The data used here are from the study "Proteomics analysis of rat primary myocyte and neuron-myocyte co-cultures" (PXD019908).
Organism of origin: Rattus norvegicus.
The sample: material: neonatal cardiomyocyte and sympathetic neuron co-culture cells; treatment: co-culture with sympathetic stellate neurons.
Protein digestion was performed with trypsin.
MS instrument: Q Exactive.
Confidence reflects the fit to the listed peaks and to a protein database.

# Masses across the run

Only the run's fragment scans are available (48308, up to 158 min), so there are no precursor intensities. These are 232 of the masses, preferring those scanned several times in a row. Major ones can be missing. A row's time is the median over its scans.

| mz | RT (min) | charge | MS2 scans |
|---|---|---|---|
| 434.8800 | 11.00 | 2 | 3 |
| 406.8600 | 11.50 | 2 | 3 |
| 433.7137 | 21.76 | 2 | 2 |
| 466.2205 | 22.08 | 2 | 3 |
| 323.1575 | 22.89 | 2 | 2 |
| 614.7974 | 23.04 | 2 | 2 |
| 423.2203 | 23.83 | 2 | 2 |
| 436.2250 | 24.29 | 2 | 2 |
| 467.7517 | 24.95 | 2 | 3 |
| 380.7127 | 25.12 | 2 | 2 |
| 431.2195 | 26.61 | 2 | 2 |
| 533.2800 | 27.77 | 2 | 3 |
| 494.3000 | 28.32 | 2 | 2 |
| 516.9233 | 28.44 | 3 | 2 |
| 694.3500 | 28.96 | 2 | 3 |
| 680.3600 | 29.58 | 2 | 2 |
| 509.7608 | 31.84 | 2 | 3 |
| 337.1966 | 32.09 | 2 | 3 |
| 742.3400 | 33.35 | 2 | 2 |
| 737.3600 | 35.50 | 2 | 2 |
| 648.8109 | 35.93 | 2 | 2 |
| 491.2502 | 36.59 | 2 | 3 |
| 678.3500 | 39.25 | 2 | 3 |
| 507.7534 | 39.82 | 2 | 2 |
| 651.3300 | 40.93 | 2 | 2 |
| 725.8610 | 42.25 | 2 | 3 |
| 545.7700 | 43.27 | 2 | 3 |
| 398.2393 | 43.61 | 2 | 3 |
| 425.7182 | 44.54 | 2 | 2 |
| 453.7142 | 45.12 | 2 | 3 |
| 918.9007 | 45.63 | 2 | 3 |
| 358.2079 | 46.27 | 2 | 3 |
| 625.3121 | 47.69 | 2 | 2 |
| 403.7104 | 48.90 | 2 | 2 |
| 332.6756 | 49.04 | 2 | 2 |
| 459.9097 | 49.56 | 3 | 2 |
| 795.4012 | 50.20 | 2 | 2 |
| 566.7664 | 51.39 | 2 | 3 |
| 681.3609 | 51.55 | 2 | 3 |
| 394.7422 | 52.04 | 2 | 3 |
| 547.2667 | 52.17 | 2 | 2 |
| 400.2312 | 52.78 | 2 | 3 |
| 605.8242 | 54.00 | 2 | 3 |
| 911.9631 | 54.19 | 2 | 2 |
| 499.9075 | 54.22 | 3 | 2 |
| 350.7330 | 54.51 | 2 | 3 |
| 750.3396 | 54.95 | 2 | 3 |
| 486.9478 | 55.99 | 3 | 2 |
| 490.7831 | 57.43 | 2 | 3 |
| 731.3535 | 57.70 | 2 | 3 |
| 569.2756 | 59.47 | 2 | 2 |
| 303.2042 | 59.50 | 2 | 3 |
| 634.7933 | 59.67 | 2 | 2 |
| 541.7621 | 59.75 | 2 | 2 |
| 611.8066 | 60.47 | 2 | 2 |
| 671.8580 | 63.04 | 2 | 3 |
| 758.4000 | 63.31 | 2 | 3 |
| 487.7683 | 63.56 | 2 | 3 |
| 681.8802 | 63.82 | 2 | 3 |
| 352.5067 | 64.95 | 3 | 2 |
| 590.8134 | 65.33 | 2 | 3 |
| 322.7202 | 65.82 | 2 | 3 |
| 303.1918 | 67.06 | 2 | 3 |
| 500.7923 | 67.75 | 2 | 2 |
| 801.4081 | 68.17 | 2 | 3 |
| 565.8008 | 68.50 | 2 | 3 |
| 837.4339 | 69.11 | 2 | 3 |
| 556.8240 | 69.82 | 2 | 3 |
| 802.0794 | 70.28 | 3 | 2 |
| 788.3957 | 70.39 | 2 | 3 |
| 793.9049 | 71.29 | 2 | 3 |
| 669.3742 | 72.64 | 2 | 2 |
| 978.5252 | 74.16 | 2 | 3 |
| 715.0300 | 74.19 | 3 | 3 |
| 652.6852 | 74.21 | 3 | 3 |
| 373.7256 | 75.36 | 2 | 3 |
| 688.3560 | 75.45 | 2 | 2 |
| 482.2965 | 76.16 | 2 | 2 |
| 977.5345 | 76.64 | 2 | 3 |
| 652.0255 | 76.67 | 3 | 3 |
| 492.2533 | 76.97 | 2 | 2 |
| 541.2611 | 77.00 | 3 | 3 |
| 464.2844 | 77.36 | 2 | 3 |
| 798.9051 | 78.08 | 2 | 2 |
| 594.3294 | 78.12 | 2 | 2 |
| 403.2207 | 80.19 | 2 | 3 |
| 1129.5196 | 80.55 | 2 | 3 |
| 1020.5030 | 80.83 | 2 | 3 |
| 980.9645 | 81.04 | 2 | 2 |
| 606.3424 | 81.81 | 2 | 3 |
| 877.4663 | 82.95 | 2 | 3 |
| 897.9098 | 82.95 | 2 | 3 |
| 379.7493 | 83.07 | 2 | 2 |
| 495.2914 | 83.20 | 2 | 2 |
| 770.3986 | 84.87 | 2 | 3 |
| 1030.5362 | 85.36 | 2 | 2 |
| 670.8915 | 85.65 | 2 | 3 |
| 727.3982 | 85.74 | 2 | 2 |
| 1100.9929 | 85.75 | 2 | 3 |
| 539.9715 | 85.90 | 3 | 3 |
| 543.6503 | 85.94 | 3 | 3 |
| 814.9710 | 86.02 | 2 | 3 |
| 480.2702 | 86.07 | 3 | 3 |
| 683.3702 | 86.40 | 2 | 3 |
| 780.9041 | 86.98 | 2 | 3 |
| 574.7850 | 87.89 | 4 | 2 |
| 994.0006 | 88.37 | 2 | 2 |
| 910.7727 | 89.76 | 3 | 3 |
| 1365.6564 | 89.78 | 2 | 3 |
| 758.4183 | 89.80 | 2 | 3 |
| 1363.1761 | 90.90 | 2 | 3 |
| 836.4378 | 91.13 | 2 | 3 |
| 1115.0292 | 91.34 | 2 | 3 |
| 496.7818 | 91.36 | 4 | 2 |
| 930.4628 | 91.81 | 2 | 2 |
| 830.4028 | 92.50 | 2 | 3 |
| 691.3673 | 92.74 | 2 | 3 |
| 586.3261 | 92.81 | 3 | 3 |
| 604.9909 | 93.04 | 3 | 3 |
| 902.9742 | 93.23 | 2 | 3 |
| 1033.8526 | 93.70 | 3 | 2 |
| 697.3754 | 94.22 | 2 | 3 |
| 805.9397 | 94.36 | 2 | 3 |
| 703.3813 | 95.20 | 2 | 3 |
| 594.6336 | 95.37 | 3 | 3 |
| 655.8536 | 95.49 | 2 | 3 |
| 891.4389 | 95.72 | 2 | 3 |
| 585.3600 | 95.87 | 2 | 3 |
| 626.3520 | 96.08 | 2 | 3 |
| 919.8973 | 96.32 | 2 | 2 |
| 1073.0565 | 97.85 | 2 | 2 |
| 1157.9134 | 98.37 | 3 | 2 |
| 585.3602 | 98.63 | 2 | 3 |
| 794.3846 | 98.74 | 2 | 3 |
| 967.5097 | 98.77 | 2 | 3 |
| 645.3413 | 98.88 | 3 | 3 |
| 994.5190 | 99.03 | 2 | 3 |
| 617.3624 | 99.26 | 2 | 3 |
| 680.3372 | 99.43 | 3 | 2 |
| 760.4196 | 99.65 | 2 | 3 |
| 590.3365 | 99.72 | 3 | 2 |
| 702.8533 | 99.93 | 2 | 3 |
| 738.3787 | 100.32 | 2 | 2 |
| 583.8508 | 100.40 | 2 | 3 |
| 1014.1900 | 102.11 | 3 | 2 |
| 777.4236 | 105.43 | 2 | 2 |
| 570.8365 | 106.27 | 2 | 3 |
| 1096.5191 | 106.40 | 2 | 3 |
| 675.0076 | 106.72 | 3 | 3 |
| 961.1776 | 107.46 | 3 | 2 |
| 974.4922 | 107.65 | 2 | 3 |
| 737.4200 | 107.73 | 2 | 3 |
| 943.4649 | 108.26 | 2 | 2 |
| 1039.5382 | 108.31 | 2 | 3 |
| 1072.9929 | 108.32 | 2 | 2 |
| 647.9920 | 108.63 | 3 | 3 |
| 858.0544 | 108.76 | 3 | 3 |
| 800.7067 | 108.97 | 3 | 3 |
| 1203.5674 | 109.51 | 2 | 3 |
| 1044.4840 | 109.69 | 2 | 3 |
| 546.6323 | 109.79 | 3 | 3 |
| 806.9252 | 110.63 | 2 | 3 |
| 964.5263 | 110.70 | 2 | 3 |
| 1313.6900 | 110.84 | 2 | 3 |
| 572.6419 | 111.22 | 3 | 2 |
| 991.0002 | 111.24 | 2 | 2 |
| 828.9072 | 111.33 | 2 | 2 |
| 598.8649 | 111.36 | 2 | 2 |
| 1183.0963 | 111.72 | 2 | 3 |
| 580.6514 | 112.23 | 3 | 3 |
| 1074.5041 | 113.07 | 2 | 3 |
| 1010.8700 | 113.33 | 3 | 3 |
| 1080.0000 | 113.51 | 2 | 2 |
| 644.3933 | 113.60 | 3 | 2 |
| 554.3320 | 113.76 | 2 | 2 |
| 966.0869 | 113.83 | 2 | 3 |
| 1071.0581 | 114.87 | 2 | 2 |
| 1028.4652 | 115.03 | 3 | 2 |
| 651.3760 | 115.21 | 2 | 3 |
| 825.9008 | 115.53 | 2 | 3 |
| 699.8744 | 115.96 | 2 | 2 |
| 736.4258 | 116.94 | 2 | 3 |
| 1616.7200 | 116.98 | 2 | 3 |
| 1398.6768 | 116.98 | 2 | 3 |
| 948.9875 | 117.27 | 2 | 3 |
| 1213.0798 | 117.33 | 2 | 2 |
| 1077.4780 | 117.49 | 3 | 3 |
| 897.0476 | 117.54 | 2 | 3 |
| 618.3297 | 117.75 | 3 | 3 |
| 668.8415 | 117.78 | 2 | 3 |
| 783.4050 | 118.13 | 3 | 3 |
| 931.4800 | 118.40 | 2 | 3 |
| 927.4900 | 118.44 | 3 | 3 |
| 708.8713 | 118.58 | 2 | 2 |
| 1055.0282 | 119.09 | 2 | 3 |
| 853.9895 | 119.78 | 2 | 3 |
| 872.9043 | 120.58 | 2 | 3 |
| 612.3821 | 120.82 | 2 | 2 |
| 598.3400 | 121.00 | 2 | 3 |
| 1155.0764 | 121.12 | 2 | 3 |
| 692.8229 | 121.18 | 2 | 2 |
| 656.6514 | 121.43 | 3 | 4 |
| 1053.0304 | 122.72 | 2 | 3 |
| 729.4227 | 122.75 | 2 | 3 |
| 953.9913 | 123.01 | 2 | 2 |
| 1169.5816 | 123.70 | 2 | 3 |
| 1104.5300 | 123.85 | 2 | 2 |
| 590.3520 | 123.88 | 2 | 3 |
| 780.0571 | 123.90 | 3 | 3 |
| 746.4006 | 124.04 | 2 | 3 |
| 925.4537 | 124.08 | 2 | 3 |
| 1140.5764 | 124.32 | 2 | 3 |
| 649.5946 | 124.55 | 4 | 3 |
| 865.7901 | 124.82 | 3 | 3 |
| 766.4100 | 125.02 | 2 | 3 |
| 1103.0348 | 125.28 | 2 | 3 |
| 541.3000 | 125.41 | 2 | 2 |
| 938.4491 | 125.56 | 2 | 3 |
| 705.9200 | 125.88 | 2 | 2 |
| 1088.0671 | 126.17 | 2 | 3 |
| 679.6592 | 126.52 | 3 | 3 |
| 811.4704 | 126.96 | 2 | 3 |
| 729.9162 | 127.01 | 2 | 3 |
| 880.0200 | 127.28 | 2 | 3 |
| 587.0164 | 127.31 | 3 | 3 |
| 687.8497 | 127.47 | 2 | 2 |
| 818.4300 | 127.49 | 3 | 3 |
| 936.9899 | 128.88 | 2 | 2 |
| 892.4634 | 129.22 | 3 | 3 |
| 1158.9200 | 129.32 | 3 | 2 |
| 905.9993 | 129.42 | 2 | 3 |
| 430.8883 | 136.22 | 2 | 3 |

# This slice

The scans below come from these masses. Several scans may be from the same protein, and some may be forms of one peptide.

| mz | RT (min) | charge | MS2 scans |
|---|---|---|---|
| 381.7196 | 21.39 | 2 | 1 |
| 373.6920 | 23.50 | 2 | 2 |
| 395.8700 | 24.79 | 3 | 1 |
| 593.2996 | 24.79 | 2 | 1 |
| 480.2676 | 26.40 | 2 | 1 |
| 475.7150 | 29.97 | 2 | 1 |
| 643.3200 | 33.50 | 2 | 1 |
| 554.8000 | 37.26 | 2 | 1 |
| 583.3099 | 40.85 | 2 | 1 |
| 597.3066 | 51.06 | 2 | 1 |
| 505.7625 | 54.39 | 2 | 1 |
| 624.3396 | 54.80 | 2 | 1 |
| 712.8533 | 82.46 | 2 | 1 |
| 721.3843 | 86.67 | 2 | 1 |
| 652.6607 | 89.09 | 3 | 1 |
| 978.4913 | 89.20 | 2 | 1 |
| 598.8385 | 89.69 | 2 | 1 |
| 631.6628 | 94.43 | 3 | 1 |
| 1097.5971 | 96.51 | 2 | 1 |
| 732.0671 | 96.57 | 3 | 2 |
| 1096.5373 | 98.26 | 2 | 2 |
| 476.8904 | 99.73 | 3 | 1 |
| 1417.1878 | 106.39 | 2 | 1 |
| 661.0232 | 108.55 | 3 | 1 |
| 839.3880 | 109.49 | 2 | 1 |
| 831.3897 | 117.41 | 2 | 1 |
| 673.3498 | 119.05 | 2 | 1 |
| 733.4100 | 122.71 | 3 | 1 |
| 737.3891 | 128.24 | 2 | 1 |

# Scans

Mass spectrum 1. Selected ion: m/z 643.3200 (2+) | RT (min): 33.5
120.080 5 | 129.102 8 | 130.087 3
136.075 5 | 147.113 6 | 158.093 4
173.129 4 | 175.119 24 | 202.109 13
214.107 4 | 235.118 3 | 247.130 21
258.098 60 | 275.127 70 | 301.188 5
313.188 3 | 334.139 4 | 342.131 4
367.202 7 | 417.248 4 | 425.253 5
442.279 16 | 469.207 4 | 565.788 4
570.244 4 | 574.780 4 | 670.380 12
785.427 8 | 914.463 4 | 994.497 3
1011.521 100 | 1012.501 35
Peptide: HHPEDVEPAVR
Chance of being right: 99%
Protein: Aldo-keto reductase family 1 member A1 (Akr1a1, P51635)
Marked peaks:
158.093: y(1)-NH3
175.119: y(1)
235.118: internal HP
247.130: a(2)
275.127: b(2)
342.131: internal PED
425.253: y(4)-NH3
442.279: y(4)
565.788: y(10)-H2O^2
570.244: internal PEDVE
574.780: y(10)^2
670.380: y(6)
785.427: y(7)
914.463: y(8)
994.497: y(9)-NH3
1011.521: y(9)

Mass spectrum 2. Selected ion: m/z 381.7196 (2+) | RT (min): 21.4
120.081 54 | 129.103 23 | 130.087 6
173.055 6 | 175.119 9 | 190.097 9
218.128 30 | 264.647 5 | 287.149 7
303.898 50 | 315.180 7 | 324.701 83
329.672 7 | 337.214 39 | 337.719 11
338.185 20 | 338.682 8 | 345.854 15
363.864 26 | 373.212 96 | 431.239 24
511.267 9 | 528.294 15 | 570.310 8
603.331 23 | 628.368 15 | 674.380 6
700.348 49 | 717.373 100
Peptide: no peptide assigned

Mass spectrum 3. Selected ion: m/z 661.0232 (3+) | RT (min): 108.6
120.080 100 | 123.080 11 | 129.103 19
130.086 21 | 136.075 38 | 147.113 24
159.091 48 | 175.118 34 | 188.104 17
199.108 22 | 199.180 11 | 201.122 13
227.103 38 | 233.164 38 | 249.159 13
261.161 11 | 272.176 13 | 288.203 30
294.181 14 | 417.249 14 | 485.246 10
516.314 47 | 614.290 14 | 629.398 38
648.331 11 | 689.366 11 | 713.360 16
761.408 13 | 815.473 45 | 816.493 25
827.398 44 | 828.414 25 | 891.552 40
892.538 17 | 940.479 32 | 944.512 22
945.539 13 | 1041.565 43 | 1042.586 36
Peptide: YLAHEVNIPEWIVELR
Chance of being right: 99%
Protein: LAS1-like, ribosome biogenesis factor (Las1l, A0A096MJM8)
Marked peaks:
136.075: imm. Y
159.091: imm. W
175.118: y(1)
199.108: internal PE-CO
227.103: internal PE
249.159: a(2)
288.203: y(2)
417.249: y(3)
485.246: b(4)
516.314: y(4)
614.290: b(5)
629.398: y(5)
713.360: b(6)
815.473: y(6)
827.398: b(7)
940.479: b(8)
944.512: y(7)
1041.565: y(8)

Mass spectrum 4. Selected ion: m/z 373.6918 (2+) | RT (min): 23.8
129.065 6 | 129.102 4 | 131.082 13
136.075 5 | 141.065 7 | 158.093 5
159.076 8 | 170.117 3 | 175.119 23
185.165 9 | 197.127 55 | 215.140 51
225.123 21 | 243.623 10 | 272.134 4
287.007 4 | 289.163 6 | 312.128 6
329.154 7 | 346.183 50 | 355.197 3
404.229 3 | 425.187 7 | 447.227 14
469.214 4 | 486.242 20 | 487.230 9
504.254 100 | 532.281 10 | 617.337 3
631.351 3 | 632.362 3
Peptide: ELGTGNR
Chance of being right: 99%
Protein: Prolyl 4-hydroxylase subunit alpha-1 (P4ha1, P54001)
Marked peaks:
131.082: internal GT-CO
141.065: internal GT-H2O
158.093: y(1)-NH3
159.076: internal GT
175.119: y(1)
215.140: a(2)
225.123: b(2)-H2O
243.623: y(5)-H2O^2
272.134: y(2)-NH3
289.163: y(2)
329.154: y(3)-NH3
346.183: y(3)
447.227: y(4)
486.242: y(5)-H2O
487.230: y(5)-NH3
504.254: y(5)
617.337: y(6)

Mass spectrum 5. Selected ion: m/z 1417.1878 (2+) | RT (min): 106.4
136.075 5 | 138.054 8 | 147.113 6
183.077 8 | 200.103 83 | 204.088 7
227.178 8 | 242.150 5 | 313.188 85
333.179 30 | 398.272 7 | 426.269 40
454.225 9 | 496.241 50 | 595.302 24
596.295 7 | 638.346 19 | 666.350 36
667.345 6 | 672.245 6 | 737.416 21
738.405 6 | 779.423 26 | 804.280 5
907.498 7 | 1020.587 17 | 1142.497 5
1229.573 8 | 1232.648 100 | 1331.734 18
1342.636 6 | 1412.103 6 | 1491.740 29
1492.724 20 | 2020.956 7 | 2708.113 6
Peptide: AQILLDC[Carbamidomethyl]GEDNIC[Carbamidomethyl]VPDLQLAVYGEK
Chance of being right: 99%
Protein: Integrin subunit alpha 5 (Itga5, A0A8I6A7G7)
Marked peaks:
136.075: imm. Y
147.113: y(1)
183.077: b(2)-NH3
200.103: b(2)
227.178: internal IL
242.150: internal QI
313.188: b(3)
333.179: y(3)
426.269: b(4)
496.241: y(4)
595.302: y(5)
666.350: y(6)
779.423: y(7)
907.498: y(8)
1020.587: y(9)
1232.648: y(11)
1331.734: y(12)
1342.636: b(12)
1491.740: y(13)

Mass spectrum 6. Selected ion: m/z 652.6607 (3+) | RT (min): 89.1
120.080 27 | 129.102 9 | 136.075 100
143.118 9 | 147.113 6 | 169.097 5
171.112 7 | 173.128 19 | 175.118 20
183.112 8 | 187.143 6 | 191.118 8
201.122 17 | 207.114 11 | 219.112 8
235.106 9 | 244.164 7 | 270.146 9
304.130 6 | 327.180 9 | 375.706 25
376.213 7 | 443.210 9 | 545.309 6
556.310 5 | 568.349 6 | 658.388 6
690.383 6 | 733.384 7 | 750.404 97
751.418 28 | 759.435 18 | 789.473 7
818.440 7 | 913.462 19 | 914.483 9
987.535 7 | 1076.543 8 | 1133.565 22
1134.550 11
Peptide: LSSFSTSLGYYPPIMHR
Chance of being right: 99%
Protein: NADH-ubiquinone oxidoreductase chain 5 (Mt-nd5, P11661)
Marked peaks:
120.080: imm. F
136.075: imm. Y
143.118: internal LG-CO
171.112: internal LG
173.128: a(2)
175.118: y(1)
183.112: b(2)-H2O
201.122: b(2)
207.114: internal SF-CO
235.106: internal SF
270.146: b(3)-H2O
327.180: y(5)^2
375.706: y(6)^2
443.210: y(3)
556.310: y(4)
733.384: y(6)-NH3
750.404: y(6)
913.462: y(7)
1076.543: y(8)
1133.565: y(9)

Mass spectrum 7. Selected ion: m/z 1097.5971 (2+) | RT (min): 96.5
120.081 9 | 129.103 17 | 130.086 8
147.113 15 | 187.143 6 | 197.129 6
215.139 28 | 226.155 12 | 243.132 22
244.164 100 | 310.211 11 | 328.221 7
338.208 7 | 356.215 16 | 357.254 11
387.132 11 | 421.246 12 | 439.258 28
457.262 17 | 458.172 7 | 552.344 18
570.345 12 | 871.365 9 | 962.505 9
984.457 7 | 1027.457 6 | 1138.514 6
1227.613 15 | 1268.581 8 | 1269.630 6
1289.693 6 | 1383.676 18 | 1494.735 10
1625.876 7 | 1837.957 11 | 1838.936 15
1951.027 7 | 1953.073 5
Peptide: EILTLLQGVHQGTGFQDIPK
Chance of being right: 99%
Protein: Translin (Tsn, E9PT79)
Marked peaks:
120.081: imm. F
129.103: y(1)-H2O
130.086: y(1)-NH3
147.113: y(1)
215.139: a(2)
226.155: y(2)-H2O
243.132: b(2)
244.164: y(2)
328.221: a(3)
338.208: b(3)-H2O
356.215: b(3)
357.254: y(3)
439.258: b(4)-H2O
457.262: b(4)
552.344: b(5)-H2O
570.345: b(5)
962.505: y(9)
1227.613: y(11)
1383.676: y(13)
1494.735: y(14)-NH3
1837.957: b(17)
1951.027: b(18)

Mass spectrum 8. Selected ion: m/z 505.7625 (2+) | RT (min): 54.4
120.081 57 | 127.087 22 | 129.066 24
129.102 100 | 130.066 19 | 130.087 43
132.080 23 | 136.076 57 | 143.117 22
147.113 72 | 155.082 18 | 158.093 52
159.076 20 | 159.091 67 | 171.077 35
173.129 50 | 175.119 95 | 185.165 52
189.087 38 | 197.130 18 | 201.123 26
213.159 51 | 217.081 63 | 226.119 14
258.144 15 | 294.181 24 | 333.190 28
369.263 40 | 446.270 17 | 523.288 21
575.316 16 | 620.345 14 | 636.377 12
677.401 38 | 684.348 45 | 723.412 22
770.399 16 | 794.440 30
Peptide: TDASLTQFK
Chance of being right: 99%
Protein: tRNA (guanine(27)-N(2))-dimethyltransferase (Trmt1l, Q496Z9)
Marked peaks:
120.081: imm. F
129.102: y(1)-H2O
130.087: y(1)-NH3
147.113: y(1)
189.087: a(2)
217.081: b(2)
294.181: y(2)
523.288: y(4)
636.377: y(5)
723.412: y(6)
794.440: y(7)

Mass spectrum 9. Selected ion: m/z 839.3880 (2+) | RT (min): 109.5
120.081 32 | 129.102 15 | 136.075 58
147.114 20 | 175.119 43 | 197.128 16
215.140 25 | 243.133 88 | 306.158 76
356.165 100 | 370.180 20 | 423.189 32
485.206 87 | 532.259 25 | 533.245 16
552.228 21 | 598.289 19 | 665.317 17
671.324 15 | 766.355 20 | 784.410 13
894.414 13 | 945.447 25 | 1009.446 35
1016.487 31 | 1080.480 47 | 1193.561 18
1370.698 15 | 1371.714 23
Peptide: C[Pyro-carbamidomethyl]VLELADQTLEM[Oxidation]EK
Chance of being right: 70%
Could also be: something else, 30%
Protein: Intercellular adhesion molecule 1 (Icam1, Q00238), if the peptide is right
Marked peaks:
129.102: y(1)-H2O
147.114: y(1)
197.128: internal TL-H2O
215.140: internal TL
243.133: internal LE
356.165: b(3)
423.189: y(3)
485.206: b(4)
552.228: y(4)
598.289: b(5)
665.317: y(5)
766.355: y(6)
894.414: y(7)
945.447: y(8)-CH4SO
1009.446: y(8)
1016.487: y(9)-CH4SO
1080.480: y(9)
1193.561: y(10)

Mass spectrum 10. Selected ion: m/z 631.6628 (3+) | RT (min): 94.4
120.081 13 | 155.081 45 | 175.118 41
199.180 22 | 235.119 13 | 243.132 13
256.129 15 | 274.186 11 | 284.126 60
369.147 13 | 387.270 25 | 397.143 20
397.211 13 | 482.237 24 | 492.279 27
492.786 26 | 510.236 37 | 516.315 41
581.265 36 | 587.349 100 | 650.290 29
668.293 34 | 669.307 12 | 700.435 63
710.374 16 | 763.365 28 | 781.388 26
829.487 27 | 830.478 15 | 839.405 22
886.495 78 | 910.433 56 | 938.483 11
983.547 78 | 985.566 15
Peptide: GSDHLASLEPGELAELVR
Chance of being right: 99%
Protein: N-acetylneuraminate-9-phosphate synthase (Nans, A0A8I6GKW3)
Marked peaks:
155.081: internal PG
175.118: y(1)
243.132: internal LE
274.186: y(2)
284.126: internal EPG
387.270: y(3)
397.143: b(4)
482.237: a(5)
492.279: y(9)^2
510.236: b(5)
516.315: y(4)
581.265: b(6)
587.349: y(5)
650.290: b(7)-H2O
668.293: b(7)
700.435: y(6)
763.365: b(8)-H2O
781.388: b(8)
829.487: y(7)
886.495: y(8)
910.433: b(9)
983.547: y(9)

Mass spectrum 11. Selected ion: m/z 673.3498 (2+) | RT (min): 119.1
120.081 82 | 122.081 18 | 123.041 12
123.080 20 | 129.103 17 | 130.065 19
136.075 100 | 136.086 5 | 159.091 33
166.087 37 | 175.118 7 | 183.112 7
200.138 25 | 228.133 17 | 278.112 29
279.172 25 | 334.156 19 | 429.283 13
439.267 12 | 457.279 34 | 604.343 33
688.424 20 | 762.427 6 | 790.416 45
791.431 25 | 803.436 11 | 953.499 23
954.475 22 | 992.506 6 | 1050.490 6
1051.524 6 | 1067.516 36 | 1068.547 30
Peptide: KGTAVFWYNLF
Chance of being right: 99%
Protein: Prolyl 4-hydroxylase subunit alpha-1 (P4ha1, P54001)
Marked peaks:
120.081: imm. F
136.075: imm. Y
159.091: imm. W
166.087: y(1)
278.112: internal YN
279.172: y(2)
334.156: internal FW
429.283: a(5)
439.267: b(5)-H2O
457.279: b(5)
604.343: b(6)
790.416: b(7)
953.499: b(8)
1050.490: b(9)-NH3
1067.516: b(9)

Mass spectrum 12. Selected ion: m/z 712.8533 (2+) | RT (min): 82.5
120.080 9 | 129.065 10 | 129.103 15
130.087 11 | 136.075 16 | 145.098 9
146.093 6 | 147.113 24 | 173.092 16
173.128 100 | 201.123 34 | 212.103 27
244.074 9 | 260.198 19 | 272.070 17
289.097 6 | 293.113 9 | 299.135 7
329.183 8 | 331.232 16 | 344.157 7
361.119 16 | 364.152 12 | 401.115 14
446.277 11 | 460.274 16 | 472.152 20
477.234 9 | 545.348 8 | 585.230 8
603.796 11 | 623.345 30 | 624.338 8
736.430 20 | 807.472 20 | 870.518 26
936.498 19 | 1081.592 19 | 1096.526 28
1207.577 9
Peptide: SLQC[Carbamidomethyl]EALYEALK
Chance of being right: 99%
Protein: Integrin subunit alpha 5 (Itga5, A0A8I6A7G7)
Marked peaks:
129.103: y(1)-H2O
130.087: y(1)-NH3
136.075: imm. Y
147.113: y(1)
173.128: a(2)
201.123: b(2)
260.198: y(2)
289.097: internal QC[Carbamidomethyl]
293.113: internal YE
329.183: b(3)
331.232: y(3)
361.119: internal C[Carbamidomethyl]EA
364.152: internal YEA
460.274: y(4)
477.234: internal EALY
603.796: y(10)-H2O^2
623.345: y(5)
736.430: y(6)
807.472: y(7)
936.498: y(8)
1096.526: y(9)
1207.577: y(10)-NH3

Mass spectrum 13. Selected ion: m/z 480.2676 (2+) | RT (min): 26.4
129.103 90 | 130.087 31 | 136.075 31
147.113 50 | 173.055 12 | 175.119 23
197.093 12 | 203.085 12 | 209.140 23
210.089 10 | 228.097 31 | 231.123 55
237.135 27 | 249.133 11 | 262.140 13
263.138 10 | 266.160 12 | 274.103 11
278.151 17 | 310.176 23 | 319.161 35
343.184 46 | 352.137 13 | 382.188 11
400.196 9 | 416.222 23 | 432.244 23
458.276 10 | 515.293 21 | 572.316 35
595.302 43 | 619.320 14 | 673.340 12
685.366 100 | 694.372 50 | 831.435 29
Peptide: KHVYLGDK
Chance of being right: 99%
Protein: Integrin subunit alpha 5 (Itga5, A0A8I6A7G7)
Marked peaks:
129.103: y(1)-H2O
130.087: y(1)-NH3
136.075: imm. Y
147.113: y(1)
249.133: b(2)-NH3
262.140: y(2)
266.160: b(2)
319.161: y(3)
400.196: internal HVY
416.222: y(7)^2
432.244: y(4)
595.302: y(5)
694.372: y(6)
831.435: y(7)

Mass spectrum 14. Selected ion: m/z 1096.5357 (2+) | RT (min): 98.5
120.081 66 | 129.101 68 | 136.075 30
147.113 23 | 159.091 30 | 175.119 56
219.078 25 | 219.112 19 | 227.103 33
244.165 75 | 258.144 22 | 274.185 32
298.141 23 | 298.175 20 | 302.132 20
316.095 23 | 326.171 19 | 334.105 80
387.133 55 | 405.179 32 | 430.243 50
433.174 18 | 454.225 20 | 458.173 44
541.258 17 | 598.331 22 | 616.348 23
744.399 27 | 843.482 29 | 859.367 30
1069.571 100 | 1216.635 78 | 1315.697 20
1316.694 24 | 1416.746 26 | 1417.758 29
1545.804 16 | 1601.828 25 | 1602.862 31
Peptide: MSDVSAGGATVFPEVGASVWPK
Chance of being right: 99%
Protein: Prolyl 4-hydroxylase subunit alpha-1 (P4ha1, P54001)
Marked peaks:
120.081: imm. F
129.101: y(1)-H2O
147.113: y(1)
159.091: imm. W
219.078: b(2)
227.103: internal PE
244.165: y(2)
258.144: internal VSA
302.132: internal SDV
316.095: b(3)-H2O
326.171: internal PEV
334.105: b(3)
405.179: a(4)
430.243: y(3)
433.174: b(4)
454.225: internal PEVGA
541.258: internal PEVGAS
598.331: y(5)-H2O
616.348: y(5)
744.399: y(7)
843.482: y(8)
859.367: b(10)-H2O
1069.571: y(10)
1216.635: y(11)
1315.697: y(12)
1316.694: y(12) iso1
1416.746: y(13)
1417.758: y(13) iso1
1601.828: y(16)

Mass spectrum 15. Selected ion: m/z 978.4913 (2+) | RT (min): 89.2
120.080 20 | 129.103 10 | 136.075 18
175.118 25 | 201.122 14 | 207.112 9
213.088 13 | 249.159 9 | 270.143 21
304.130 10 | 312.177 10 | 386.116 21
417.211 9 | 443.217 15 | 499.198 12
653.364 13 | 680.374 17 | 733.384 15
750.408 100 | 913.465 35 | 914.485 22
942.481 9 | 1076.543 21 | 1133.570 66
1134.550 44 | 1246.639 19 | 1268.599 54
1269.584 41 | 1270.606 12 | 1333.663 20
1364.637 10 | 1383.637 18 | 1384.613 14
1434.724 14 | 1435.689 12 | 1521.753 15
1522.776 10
Same neutral mass as scan 6, at another charge and at about the same time. Shared peaks include scan 6's b(2), y(1), y(3), y(6), y(7), y(8) and y(9).
Peptide: LSSFSTSLGYYPPIMHR
Chance of being right: 99%
Protein: NADH-ubiquinone oxidoreductase chain 5 (Mt-nd5, P11661)
Marked peaks:
120.080: imm. F
136.075: imm. Y
175.118: y(1)
201.122: b(2)
270.143: b(3)-H2O
312.177: y(2)
417.211: b(4)-H2O
443.217: y(3)
653.364: y(5)
733.384: y(6)-NH3
750.408: y(6)
913.465: y(7)
1076.543: y(8)
1133.570: y(9)
1246.639: y(10)
1333.663: y(11)
1434.724: y(12)
1521.753: y(13)

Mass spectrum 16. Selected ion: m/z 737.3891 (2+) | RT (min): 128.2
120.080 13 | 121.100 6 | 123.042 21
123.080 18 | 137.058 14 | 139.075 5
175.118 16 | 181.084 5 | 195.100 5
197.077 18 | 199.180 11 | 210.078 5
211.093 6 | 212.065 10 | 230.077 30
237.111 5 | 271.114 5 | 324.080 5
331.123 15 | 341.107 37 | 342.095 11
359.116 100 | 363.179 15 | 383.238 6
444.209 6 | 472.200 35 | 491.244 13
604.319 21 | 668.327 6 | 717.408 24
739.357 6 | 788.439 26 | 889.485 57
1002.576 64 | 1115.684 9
Peptide: [Formyl]-SNEILTAIIQGMR
Chance of being right: 90%
Protein: Importin subunit beta-1 (Kpnb1, P52296)
Marked peaks:
175.118: y(1)
212.065: b(2)-H2O
230.077: b(2)
331.123: a(3)
341.107: b(3)-H2O
342.095: b(3)-NH3
359.116: b(3)
363.179: y(3)
444.209: a(4)
472.200: b(4)
491.244: y(4)
604.319: y(5)
668.327: b(6)-H2O
717.408: y(6)
739.357: b(7)-H2O
788.439: y(7)
889.485: y(8)
1002.576: y(9)

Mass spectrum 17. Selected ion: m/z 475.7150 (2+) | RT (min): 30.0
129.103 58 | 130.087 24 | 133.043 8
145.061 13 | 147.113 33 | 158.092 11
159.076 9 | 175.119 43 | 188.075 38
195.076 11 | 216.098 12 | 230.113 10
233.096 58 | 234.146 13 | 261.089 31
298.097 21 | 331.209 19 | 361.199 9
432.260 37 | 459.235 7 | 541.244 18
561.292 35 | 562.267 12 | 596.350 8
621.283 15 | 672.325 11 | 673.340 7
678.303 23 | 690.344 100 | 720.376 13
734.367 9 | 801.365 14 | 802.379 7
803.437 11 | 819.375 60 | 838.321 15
Peptide: MEEETGVR
Chance of being right: 99%
Protein: Pinin (Pnn, D3ZAY8)
Marked peaks:
158.092: y(1)-NH3
159.076: internal TG
175.119: y(1)
233.096: a(2)
261.089: b(2)
331.209: y(3)
432.260: y(4)
561.292: y(5)
672.325: y(6)-H2O
690.344: y(6)
801.365: y(7)-H2O
819.375: y(7)

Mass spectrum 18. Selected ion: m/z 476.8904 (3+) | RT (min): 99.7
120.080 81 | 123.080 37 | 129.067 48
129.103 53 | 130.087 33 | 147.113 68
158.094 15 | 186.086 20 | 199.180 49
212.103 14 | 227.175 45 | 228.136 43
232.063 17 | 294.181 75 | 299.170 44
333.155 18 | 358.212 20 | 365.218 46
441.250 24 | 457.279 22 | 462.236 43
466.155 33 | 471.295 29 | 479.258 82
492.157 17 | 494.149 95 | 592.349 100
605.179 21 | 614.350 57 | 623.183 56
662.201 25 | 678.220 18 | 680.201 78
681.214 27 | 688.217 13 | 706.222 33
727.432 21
Peptide: no peptide assigned

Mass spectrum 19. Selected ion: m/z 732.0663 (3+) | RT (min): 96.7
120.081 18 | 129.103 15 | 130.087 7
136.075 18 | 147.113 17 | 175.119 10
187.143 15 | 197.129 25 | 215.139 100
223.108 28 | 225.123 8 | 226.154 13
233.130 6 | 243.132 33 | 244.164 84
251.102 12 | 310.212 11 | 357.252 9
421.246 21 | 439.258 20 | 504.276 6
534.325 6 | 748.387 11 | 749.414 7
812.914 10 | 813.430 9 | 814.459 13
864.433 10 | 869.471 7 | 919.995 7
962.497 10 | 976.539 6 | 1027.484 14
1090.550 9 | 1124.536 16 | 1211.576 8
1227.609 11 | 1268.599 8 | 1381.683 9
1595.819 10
Same neutral mass as scan 7, in a different charge state and at about the same time. The peaks in common include that scan's b(2), y(1), y(2), y(3), y(9) and y(11).
Peptide: EILTLLQGVHQGTGFQDIPK
Chance of being right: 99%
Protein: Translin (Tsn, E9PT79)
Marked peaks:
120.081: imm. F
129.103: y(1)-H2O
130.087: y(1)-NH3
147.113: y(1)
215.139: a(2)
225.123: b(2)-H2O
226.154: y(2)-H2O
243.132: b(2)
244.164: y(2)
357.252: y(3)
439.258: b(4)-H2O
812.914: y(15)^2
869.471: y(16)^2
919.995: y(17)^2
962.497: y(9)
976.539: y(18)^2
1090.550: y(10)
1227.609: y(11)

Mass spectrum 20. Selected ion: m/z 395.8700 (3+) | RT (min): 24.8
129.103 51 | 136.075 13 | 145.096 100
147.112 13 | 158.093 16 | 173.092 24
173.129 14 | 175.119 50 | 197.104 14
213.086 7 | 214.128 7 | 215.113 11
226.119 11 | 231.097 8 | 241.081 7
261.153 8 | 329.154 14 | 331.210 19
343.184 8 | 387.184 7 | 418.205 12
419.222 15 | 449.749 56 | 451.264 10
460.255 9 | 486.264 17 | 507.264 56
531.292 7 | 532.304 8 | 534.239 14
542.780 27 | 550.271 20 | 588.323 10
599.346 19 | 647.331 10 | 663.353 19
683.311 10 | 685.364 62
Peptide: TADGRPQEVGR
Chance of being right: 99%
Protein: Integrin subunit alpha 5 (Itga5, A0A8I6A7G7)
Marked peaks:
145.096: a(2)
158.093: y(1)-NH3
173.092: b(2)
175.119: y(1)
214.128: y(2)-H2O
215.113: y(2)-NH3
226.119: internal PQ
331.210: y(3)
343.184: y(6)^2
449.749: y(8)^2
460.255: y(4)
507.264: y(9)^2
542.780: y(10)^2
685.364: y(6)

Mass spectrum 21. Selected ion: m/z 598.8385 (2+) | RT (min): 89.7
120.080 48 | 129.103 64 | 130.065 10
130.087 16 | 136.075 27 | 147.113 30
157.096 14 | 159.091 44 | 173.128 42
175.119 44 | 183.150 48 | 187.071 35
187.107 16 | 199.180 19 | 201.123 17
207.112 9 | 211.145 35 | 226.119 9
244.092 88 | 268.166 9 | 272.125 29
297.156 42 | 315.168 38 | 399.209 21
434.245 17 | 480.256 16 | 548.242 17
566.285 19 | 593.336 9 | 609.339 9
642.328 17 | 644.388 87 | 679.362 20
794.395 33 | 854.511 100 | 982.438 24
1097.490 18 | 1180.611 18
Peptide: ADGVPLPIGMVK
Chance of being right: 99%
Protein: Intercellular adhesion molecule 1 (Icam1, Q00238)
Marked peaks:
129.103: y(1)-H2O
130.087: y(1)-NH3
147.113: y(1)
187.071: b(2)
244.092: b(3)
268.166: internal PIG
272.125: internal DGV
399.209: internal PIGM
434.245: y(4)
644.388: y(6)
854.511: y(8)

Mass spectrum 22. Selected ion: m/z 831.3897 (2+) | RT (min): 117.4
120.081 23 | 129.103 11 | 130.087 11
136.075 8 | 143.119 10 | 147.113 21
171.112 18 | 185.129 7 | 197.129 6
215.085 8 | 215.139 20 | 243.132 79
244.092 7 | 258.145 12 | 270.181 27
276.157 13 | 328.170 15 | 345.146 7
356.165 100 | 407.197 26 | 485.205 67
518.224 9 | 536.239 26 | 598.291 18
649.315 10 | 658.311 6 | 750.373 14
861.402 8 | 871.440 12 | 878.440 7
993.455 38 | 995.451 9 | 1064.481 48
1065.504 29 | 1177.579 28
Peptide: C[Pyro-carbamidomethyl]VLELADQTLEMEK
Chance of being right: 70%
Could also be: something else, 30%
Protein: Intercellular adhesion molecule 1 (Icam1, Q00238), if the peptide is right
Marked peaks:
129.103: y(1)-H2O
130.087: y(1)-NH3
147.113: y(1)
185.129: internal LA
197.129: internal TL-H2O
215.085: a(2)
215.139: internal TL
243.132: internal LE
244.092: internal DQ
258.145: y(2)-H2O
276.157: y(2)
328.170: a(3)
356.165: b(3)
407.197: y(3)
485.205: b(4)
518.224: y(4)-H2O
536.239: y(4)
598.291: b(5)
649.315: y(5)
750.373: y(6)
861.402: y(7)-NH3
878.440: y(7)
993.455: y(8)
995.451: b(9)-H2O
1064.481: y(9)
1177.579: y(10)

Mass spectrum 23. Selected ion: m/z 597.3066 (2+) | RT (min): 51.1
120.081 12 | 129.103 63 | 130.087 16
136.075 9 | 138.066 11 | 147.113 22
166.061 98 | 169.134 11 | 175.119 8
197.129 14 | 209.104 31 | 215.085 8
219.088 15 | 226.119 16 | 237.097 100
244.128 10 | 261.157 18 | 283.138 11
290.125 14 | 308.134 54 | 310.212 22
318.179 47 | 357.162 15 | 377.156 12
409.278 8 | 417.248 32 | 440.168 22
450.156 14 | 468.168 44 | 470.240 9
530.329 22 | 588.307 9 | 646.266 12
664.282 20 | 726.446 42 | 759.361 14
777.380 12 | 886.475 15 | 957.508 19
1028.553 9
Peptide: [Formyl]-HAAC[Carbamidomethyl]PVLVGNK
Chance of being right: 90%
Protein: Prolyl 4-hydroxylase subunit alpha-1 (P4ha1, P54001)
Marked peaks:
129.103: y(1)-H2O
130.087: y(1)-NH3
138.066: a(1)
147.113: y(1)
166.061: b(1)
169.134: internal PV-CO
197.129: internal PV
209.104: a(2)
219.088: b(2)-H2O
237.097: b(2)
244.128: y(2)-NH3
261.157: y(2)
290.125: b(3)-H2O
308.134: b(3)
310.212: internal PVL
318.179: y(3)
409.278: internal PVLV
417.248: y(4)
440.168: a(4)
450.156: b(4)-H2O
468.168: b(4)
470.240: internal C[Carbamidomethyl]PVL
530.329: y(5)
588.307: precursor-H2O^2
646.266: b(6)-H2O
664.282: b(6)
726.446: y(7)
759.361: b(7)-H2O
777.380: b(7)
886.475: y(8)
957.508: y(9)
1028.553: y(10)

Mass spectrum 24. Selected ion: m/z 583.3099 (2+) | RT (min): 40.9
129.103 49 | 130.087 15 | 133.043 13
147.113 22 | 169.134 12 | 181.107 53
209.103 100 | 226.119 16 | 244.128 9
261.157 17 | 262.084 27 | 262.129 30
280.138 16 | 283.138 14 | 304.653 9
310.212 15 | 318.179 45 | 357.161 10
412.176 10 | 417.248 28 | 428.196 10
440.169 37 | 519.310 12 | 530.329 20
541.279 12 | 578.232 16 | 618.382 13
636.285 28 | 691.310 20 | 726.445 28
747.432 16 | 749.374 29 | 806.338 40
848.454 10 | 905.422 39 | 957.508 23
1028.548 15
Relative to scan 23, the neutral mass is about 27.99 Da lighter. Shared peaks include scan 23's y(1), y(2), y(3), y(4), y(5), y(7), y(9) and y(10). Shifted by that mass: that scan's b(2) to 209.103, b(3) to 280.138, b(4) to 440.169, b(6) to 636.285, b(7) to 749.374.
Peptide: HAAC[Carbamidomethyl]PVLVGNK
Chance of being right: 99%
Protein: Prolyl 4-hydroxylase subunit alpha-1 (P4ha1, P54001)
Marked peaks:
129.103: y(1)-H2O
130.087: y(1)-NH3
133.043: imm. C(cam)
147.113: y(1)
181.107: a(2)
209.103: b(2)
244.128: y(2)-NH3
261.157: y(2)
262.129: b(3)-H2O
280.138: b(3)
310.212: internal PVL
318.179: y(3)
357.161: internal C[Carbamidomethyl]PV
412.176: a(4)
417.248: y(4)
428.196: internal AC[Carbamidomethyl]PV
440.169: b(4)
530.329: y(5)
636.285: b(6)
726.445: y(7)
749.374: b(7)
848.454: b(8)
957.508: y(9)
1028.548: y(10)

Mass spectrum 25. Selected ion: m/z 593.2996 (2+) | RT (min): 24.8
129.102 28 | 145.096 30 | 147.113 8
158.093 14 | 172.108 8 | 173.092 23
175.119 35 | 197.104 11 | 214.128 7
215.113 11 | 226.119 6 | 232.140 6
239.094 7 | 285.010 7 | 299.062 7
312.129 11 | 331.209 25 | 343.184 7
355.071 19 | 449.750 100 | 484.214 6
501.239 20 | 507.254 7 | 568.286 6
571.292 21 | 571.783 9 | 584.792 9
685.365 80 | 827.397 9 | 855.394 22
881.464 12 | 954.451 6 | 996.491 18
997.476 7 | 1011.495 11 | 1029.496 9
The same neutral mass as scan 20, in a different charge state and at about the same time. Recurring here: scan 20's b(2), y(1), y(3), y(6), y(6)^2, y(8)^2 and y(9)^2.
Peptide: TADGRPQEVGR
Chance of being right: 99%
Protein: Integrin subunit alpha 5 (Itga5, A0A8I6A7G7)
Marked peaks:
145.096: a(2)
158.093: y(1)-NH3
173.092: b(2)
175.119: y(1)
214.128: y(2)-H2O
215.113: y(2)-NH3
226.119: internal PQ
232.140: y(2)
331.209: y(3)
343.184: y(6)^2
449.750: y(8)^2
484.214: b(5)-NH3
501.239: b(5)
507.254: y(9)^2
571.292: y(5)-NH3
584.792: precursor-NH3^2
685.365: y(6)
827.397: a(8)
855.394: b(8)
881.464: y(8)-NH3
954.451: b(9)
996.491: y(9)-NH3
1011.495: b(10)

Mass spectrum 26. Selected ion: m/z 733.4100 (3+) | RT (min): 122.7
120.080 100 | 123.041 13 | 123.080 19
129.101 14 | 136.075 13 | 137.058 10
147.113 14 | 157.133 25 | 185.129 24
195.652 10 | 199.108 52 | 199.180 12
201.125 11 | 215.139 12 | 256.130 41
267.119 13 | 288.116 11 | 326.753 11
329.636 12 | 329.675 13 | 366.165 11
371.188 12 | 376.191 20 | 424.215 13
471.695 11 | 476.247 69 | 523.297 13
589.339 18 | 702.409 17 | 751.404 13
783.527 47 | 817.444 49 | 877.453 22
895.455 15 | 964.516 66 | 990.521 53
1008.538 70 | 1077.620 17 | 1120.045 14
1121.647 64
Peptide: VSVAGHSLGSLILFDILSNQK
Chance of being right: 99%
Protein: SEC23-interacting protein (Sec23ip, A6IA18)
Marked peaks:
120.080: imm. F
129.101: y(1)-H2O
147.113: y(1)
201.125: internal SL
476.247: y(4)
589.339: y(5)
702.409: y(6)
751.404: b(8)
817.444: y(7)
877.453: b(10)-H2O
895.455: b(10)
964.516: y(8)
990.521: b(11)-H2O
1008.538: b(11)
1121.647: b(12)

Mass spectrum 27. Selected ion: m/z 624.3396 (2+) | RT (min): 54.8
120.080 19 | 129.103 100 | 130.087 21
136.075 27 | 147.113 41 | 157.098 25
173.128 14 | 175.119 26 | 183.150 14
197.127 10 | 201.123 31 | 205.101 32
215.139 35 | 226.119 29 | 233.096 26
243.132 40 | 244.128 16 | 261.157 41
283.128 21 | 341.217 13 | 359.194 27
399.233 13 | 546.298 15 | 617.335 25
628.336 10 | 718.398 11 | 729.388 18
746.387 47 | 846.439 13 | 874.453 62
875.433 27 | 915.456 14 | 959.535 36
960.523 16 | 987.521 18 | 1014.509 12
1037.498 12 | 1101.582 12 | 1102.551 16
Peptide: RIEFAEQINK
Chance of being right: 99%
Protein: Pinin (Pnn, D3ZAY8)
Marked peaks:
120.080: imm. F
129.103: y(1)-H2O
130.087: y(1)-NH3
147.113: y(1)
244.128: y(2)-NH3
261.157: y(2)
399.233: b(3)
546.298: b(4)
617.335: b(5)
746.387: b(6)
874.453: b(7)
959.535: a(8)
987.521: b(8)
1101.582: b(9)

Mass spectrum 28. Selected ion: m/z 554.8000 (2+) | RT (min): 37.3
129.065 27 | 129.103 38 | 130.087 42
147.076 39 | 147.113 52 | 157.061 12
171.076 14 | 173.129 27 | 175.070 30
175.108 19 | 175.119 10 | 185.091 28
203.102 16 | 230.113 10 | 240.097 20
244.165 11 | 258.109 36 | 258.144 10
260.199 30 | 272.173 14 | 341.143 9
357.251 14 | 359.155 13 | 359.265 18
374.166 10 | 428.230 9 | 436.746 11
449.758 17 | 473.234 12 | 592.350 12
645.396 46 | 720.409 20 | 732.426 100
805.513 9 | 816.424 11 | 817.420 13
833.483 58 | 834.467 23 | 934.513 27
Peptide: SSTTSGTQVLK
Chance of being right: 90%
Protein: Integrin subunit alpha 5 (Itga5, A0A8I6A7G7)
Marked peaks:
129.103: y(1)-H2O
130.087: y(1)-NH3
147.076: a(2)
147.113: y(1)
157.061: b(2)-H2O
175.070: b(2)
175.108: internal TT-CO
185.091: internal TT-H2O
203.102: internal TT
230.113: internal TQ
258.109: b(3)-H2O
260.199: y(2)
359.155: b(4)-H2O
359.265: y(3)
374.166: internal SGTQ
645.396: y(6)
732.426: y(7)
833.483: y(8)
934.513: y(9)

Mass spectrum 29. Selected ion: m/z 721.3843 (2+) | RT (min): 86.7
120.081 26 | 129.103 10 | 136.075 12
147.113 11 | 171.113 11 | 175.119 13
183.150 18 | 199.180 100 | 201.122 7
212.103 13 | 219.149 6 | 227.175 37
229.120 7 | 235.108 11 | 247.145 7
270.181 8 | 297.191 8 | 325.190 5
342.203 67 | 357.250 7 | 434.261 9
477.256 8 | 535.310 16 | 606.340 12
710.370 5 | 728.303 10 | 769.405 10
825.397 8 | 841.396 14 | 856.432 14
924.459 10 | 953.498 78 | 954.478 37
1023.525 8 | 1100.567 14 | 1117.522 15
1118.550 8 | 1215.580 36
Peptide: LIDFPSYATSSIK
Chance of being right: 99%
Protein: NADH-ubiquinone oxidoreductase chain 5 (Mt-nd5, P11661)
Marked peaks:
120.081: imm. F
129.103: y(1)-H2O
136.075: imm. Y
147.113: y(1)
199.180: a(2)
201.122: internal SI
227.175: b(2)
229.120: internal ID
235.108: internal YA
342.203: b(3)
434.261: y(4)
477.256: y(9)^2
535.310: y(5)
606.340: y(6)
769.405: y(7)
856.432: y(8)
953.498: y(9)
1100.567: y(10)
1215.580: y(11)

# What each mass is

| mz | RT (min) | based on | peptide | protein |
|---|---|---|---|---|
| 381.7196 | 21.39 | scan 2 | no label | - |
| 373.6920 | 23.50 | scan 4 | ELGTGNR | P4ha1 |
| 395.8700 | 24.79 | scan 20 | TADGRPQEVGR | Itga5 |
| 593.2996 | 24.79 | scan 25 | TADGRPQEVGR | Itga5 |
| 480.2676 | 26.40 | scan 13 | KHVYLGDK | Itga5 |
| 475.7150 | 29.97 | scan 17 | MEEETGVR | Pnn |
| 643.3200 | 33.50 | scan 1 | HHPEDVEPAVR | Akr1a1 |
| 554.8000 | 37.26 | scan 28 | SSTTSGTQVLK | Itga5 |
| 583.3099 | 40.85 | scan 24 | HAAC[Carbamidomethyl]PVLVGNK | P4ha1 |
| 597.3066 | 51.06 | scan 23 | [Formyl]-HAAC[Carbamidomethyl]PVLVGNK | P4ha1 |
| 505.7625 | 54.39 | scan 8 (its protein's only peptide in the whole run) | TDASLTQFK | Trmt1l (rests on one peptide) |
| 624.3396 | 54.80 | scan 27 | RIEFAEQINK | Pnn |
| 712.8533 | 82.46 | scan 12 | SLQC[Carbamidomethyl]EALYEALK | Itga5 |
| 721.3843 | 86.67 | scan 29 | LIDFPSYATSSIK | Mt-nd5 |
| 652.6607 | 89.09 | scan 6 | LSSFSTSLGYYPPIMHR | Mt-nd5 |
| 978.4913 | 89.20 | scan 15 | LSSFSTSLGYYPPIMHR | Mt-nd5 |
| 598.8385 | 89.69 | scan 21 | ADGVPLPIGMVK | Icam1 |
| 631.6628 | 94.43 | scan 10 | GSDHLASLEPGELAELVR | Nans |
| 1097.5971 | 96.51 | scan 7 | EILTLLQGVHQGTGFQDIPK | Tsn |
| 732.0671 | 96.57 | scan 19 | EILTLLQGVHQGTGFQDIPK | Tsn |
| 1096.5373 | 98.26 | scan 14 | MSDVSAGGATVFPEVGASVWPK | P4ha1 |
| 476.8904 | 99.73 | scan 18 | no label | - |
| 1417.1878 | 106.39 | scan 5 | AQILLDC[Carbamidomethyl]GEDNIC[Carbamidomethyl]VPDLQLAVYGEK | Itga5 |
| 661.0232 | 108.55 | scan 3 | YLAHEVNIPEWIVELR | Las1l |
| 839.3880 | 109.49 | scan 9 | C[Pyro-carbamidomethyl]VLELADQTLEM[Oxidation]EK (uncertain) | Icam1, if the peptide is right |
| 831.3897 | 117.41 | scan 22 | C[Pyro-carbamidomethyl]VLELADQTLEMEK (uncertain) | Icam1, if the peptide is right |
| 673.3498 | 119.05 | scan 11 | KGTAVFWYNLF | P4ha1 |
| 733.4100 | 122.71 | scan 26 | VSVAGHSLGSLILFDILSNQK | Sec23ip |
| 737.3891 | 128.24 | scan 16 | [Formyl]-SNEILTAIIQGMR | Kpnb1 |

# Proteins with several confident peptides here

- Scans 4, 11, 14, 23 and 24: 4 peptides of Prolyl 4-hydroxylase subunit alpha-1 (P4ha1, P54001). These scans cover residues 443-449, 457-489 and 500-510 of its 534 residues.
- Scans 5, 12, 13, 20, 25 and 28: 5 peptides of Integrin subunit alpha 5 (Itga5, A0A8I6A7G7). These scans cover residues 403-413, 688-720, 950-960 and 1003-1014 of its 1153 residues.
- Scans 6, 15 and 29: 2 peptides of NADH-ubiquinone oxidoreductase chain 5 (Mt-nd5, P11661). These scans cover residues 29-41 and 518-534 of its 609 residues.
- Scans 17 and 27: 2 peptides of Pinin (Pnn, D3ZAY8). These scans cover residues 271-280 and 365-372 of its 729 residues.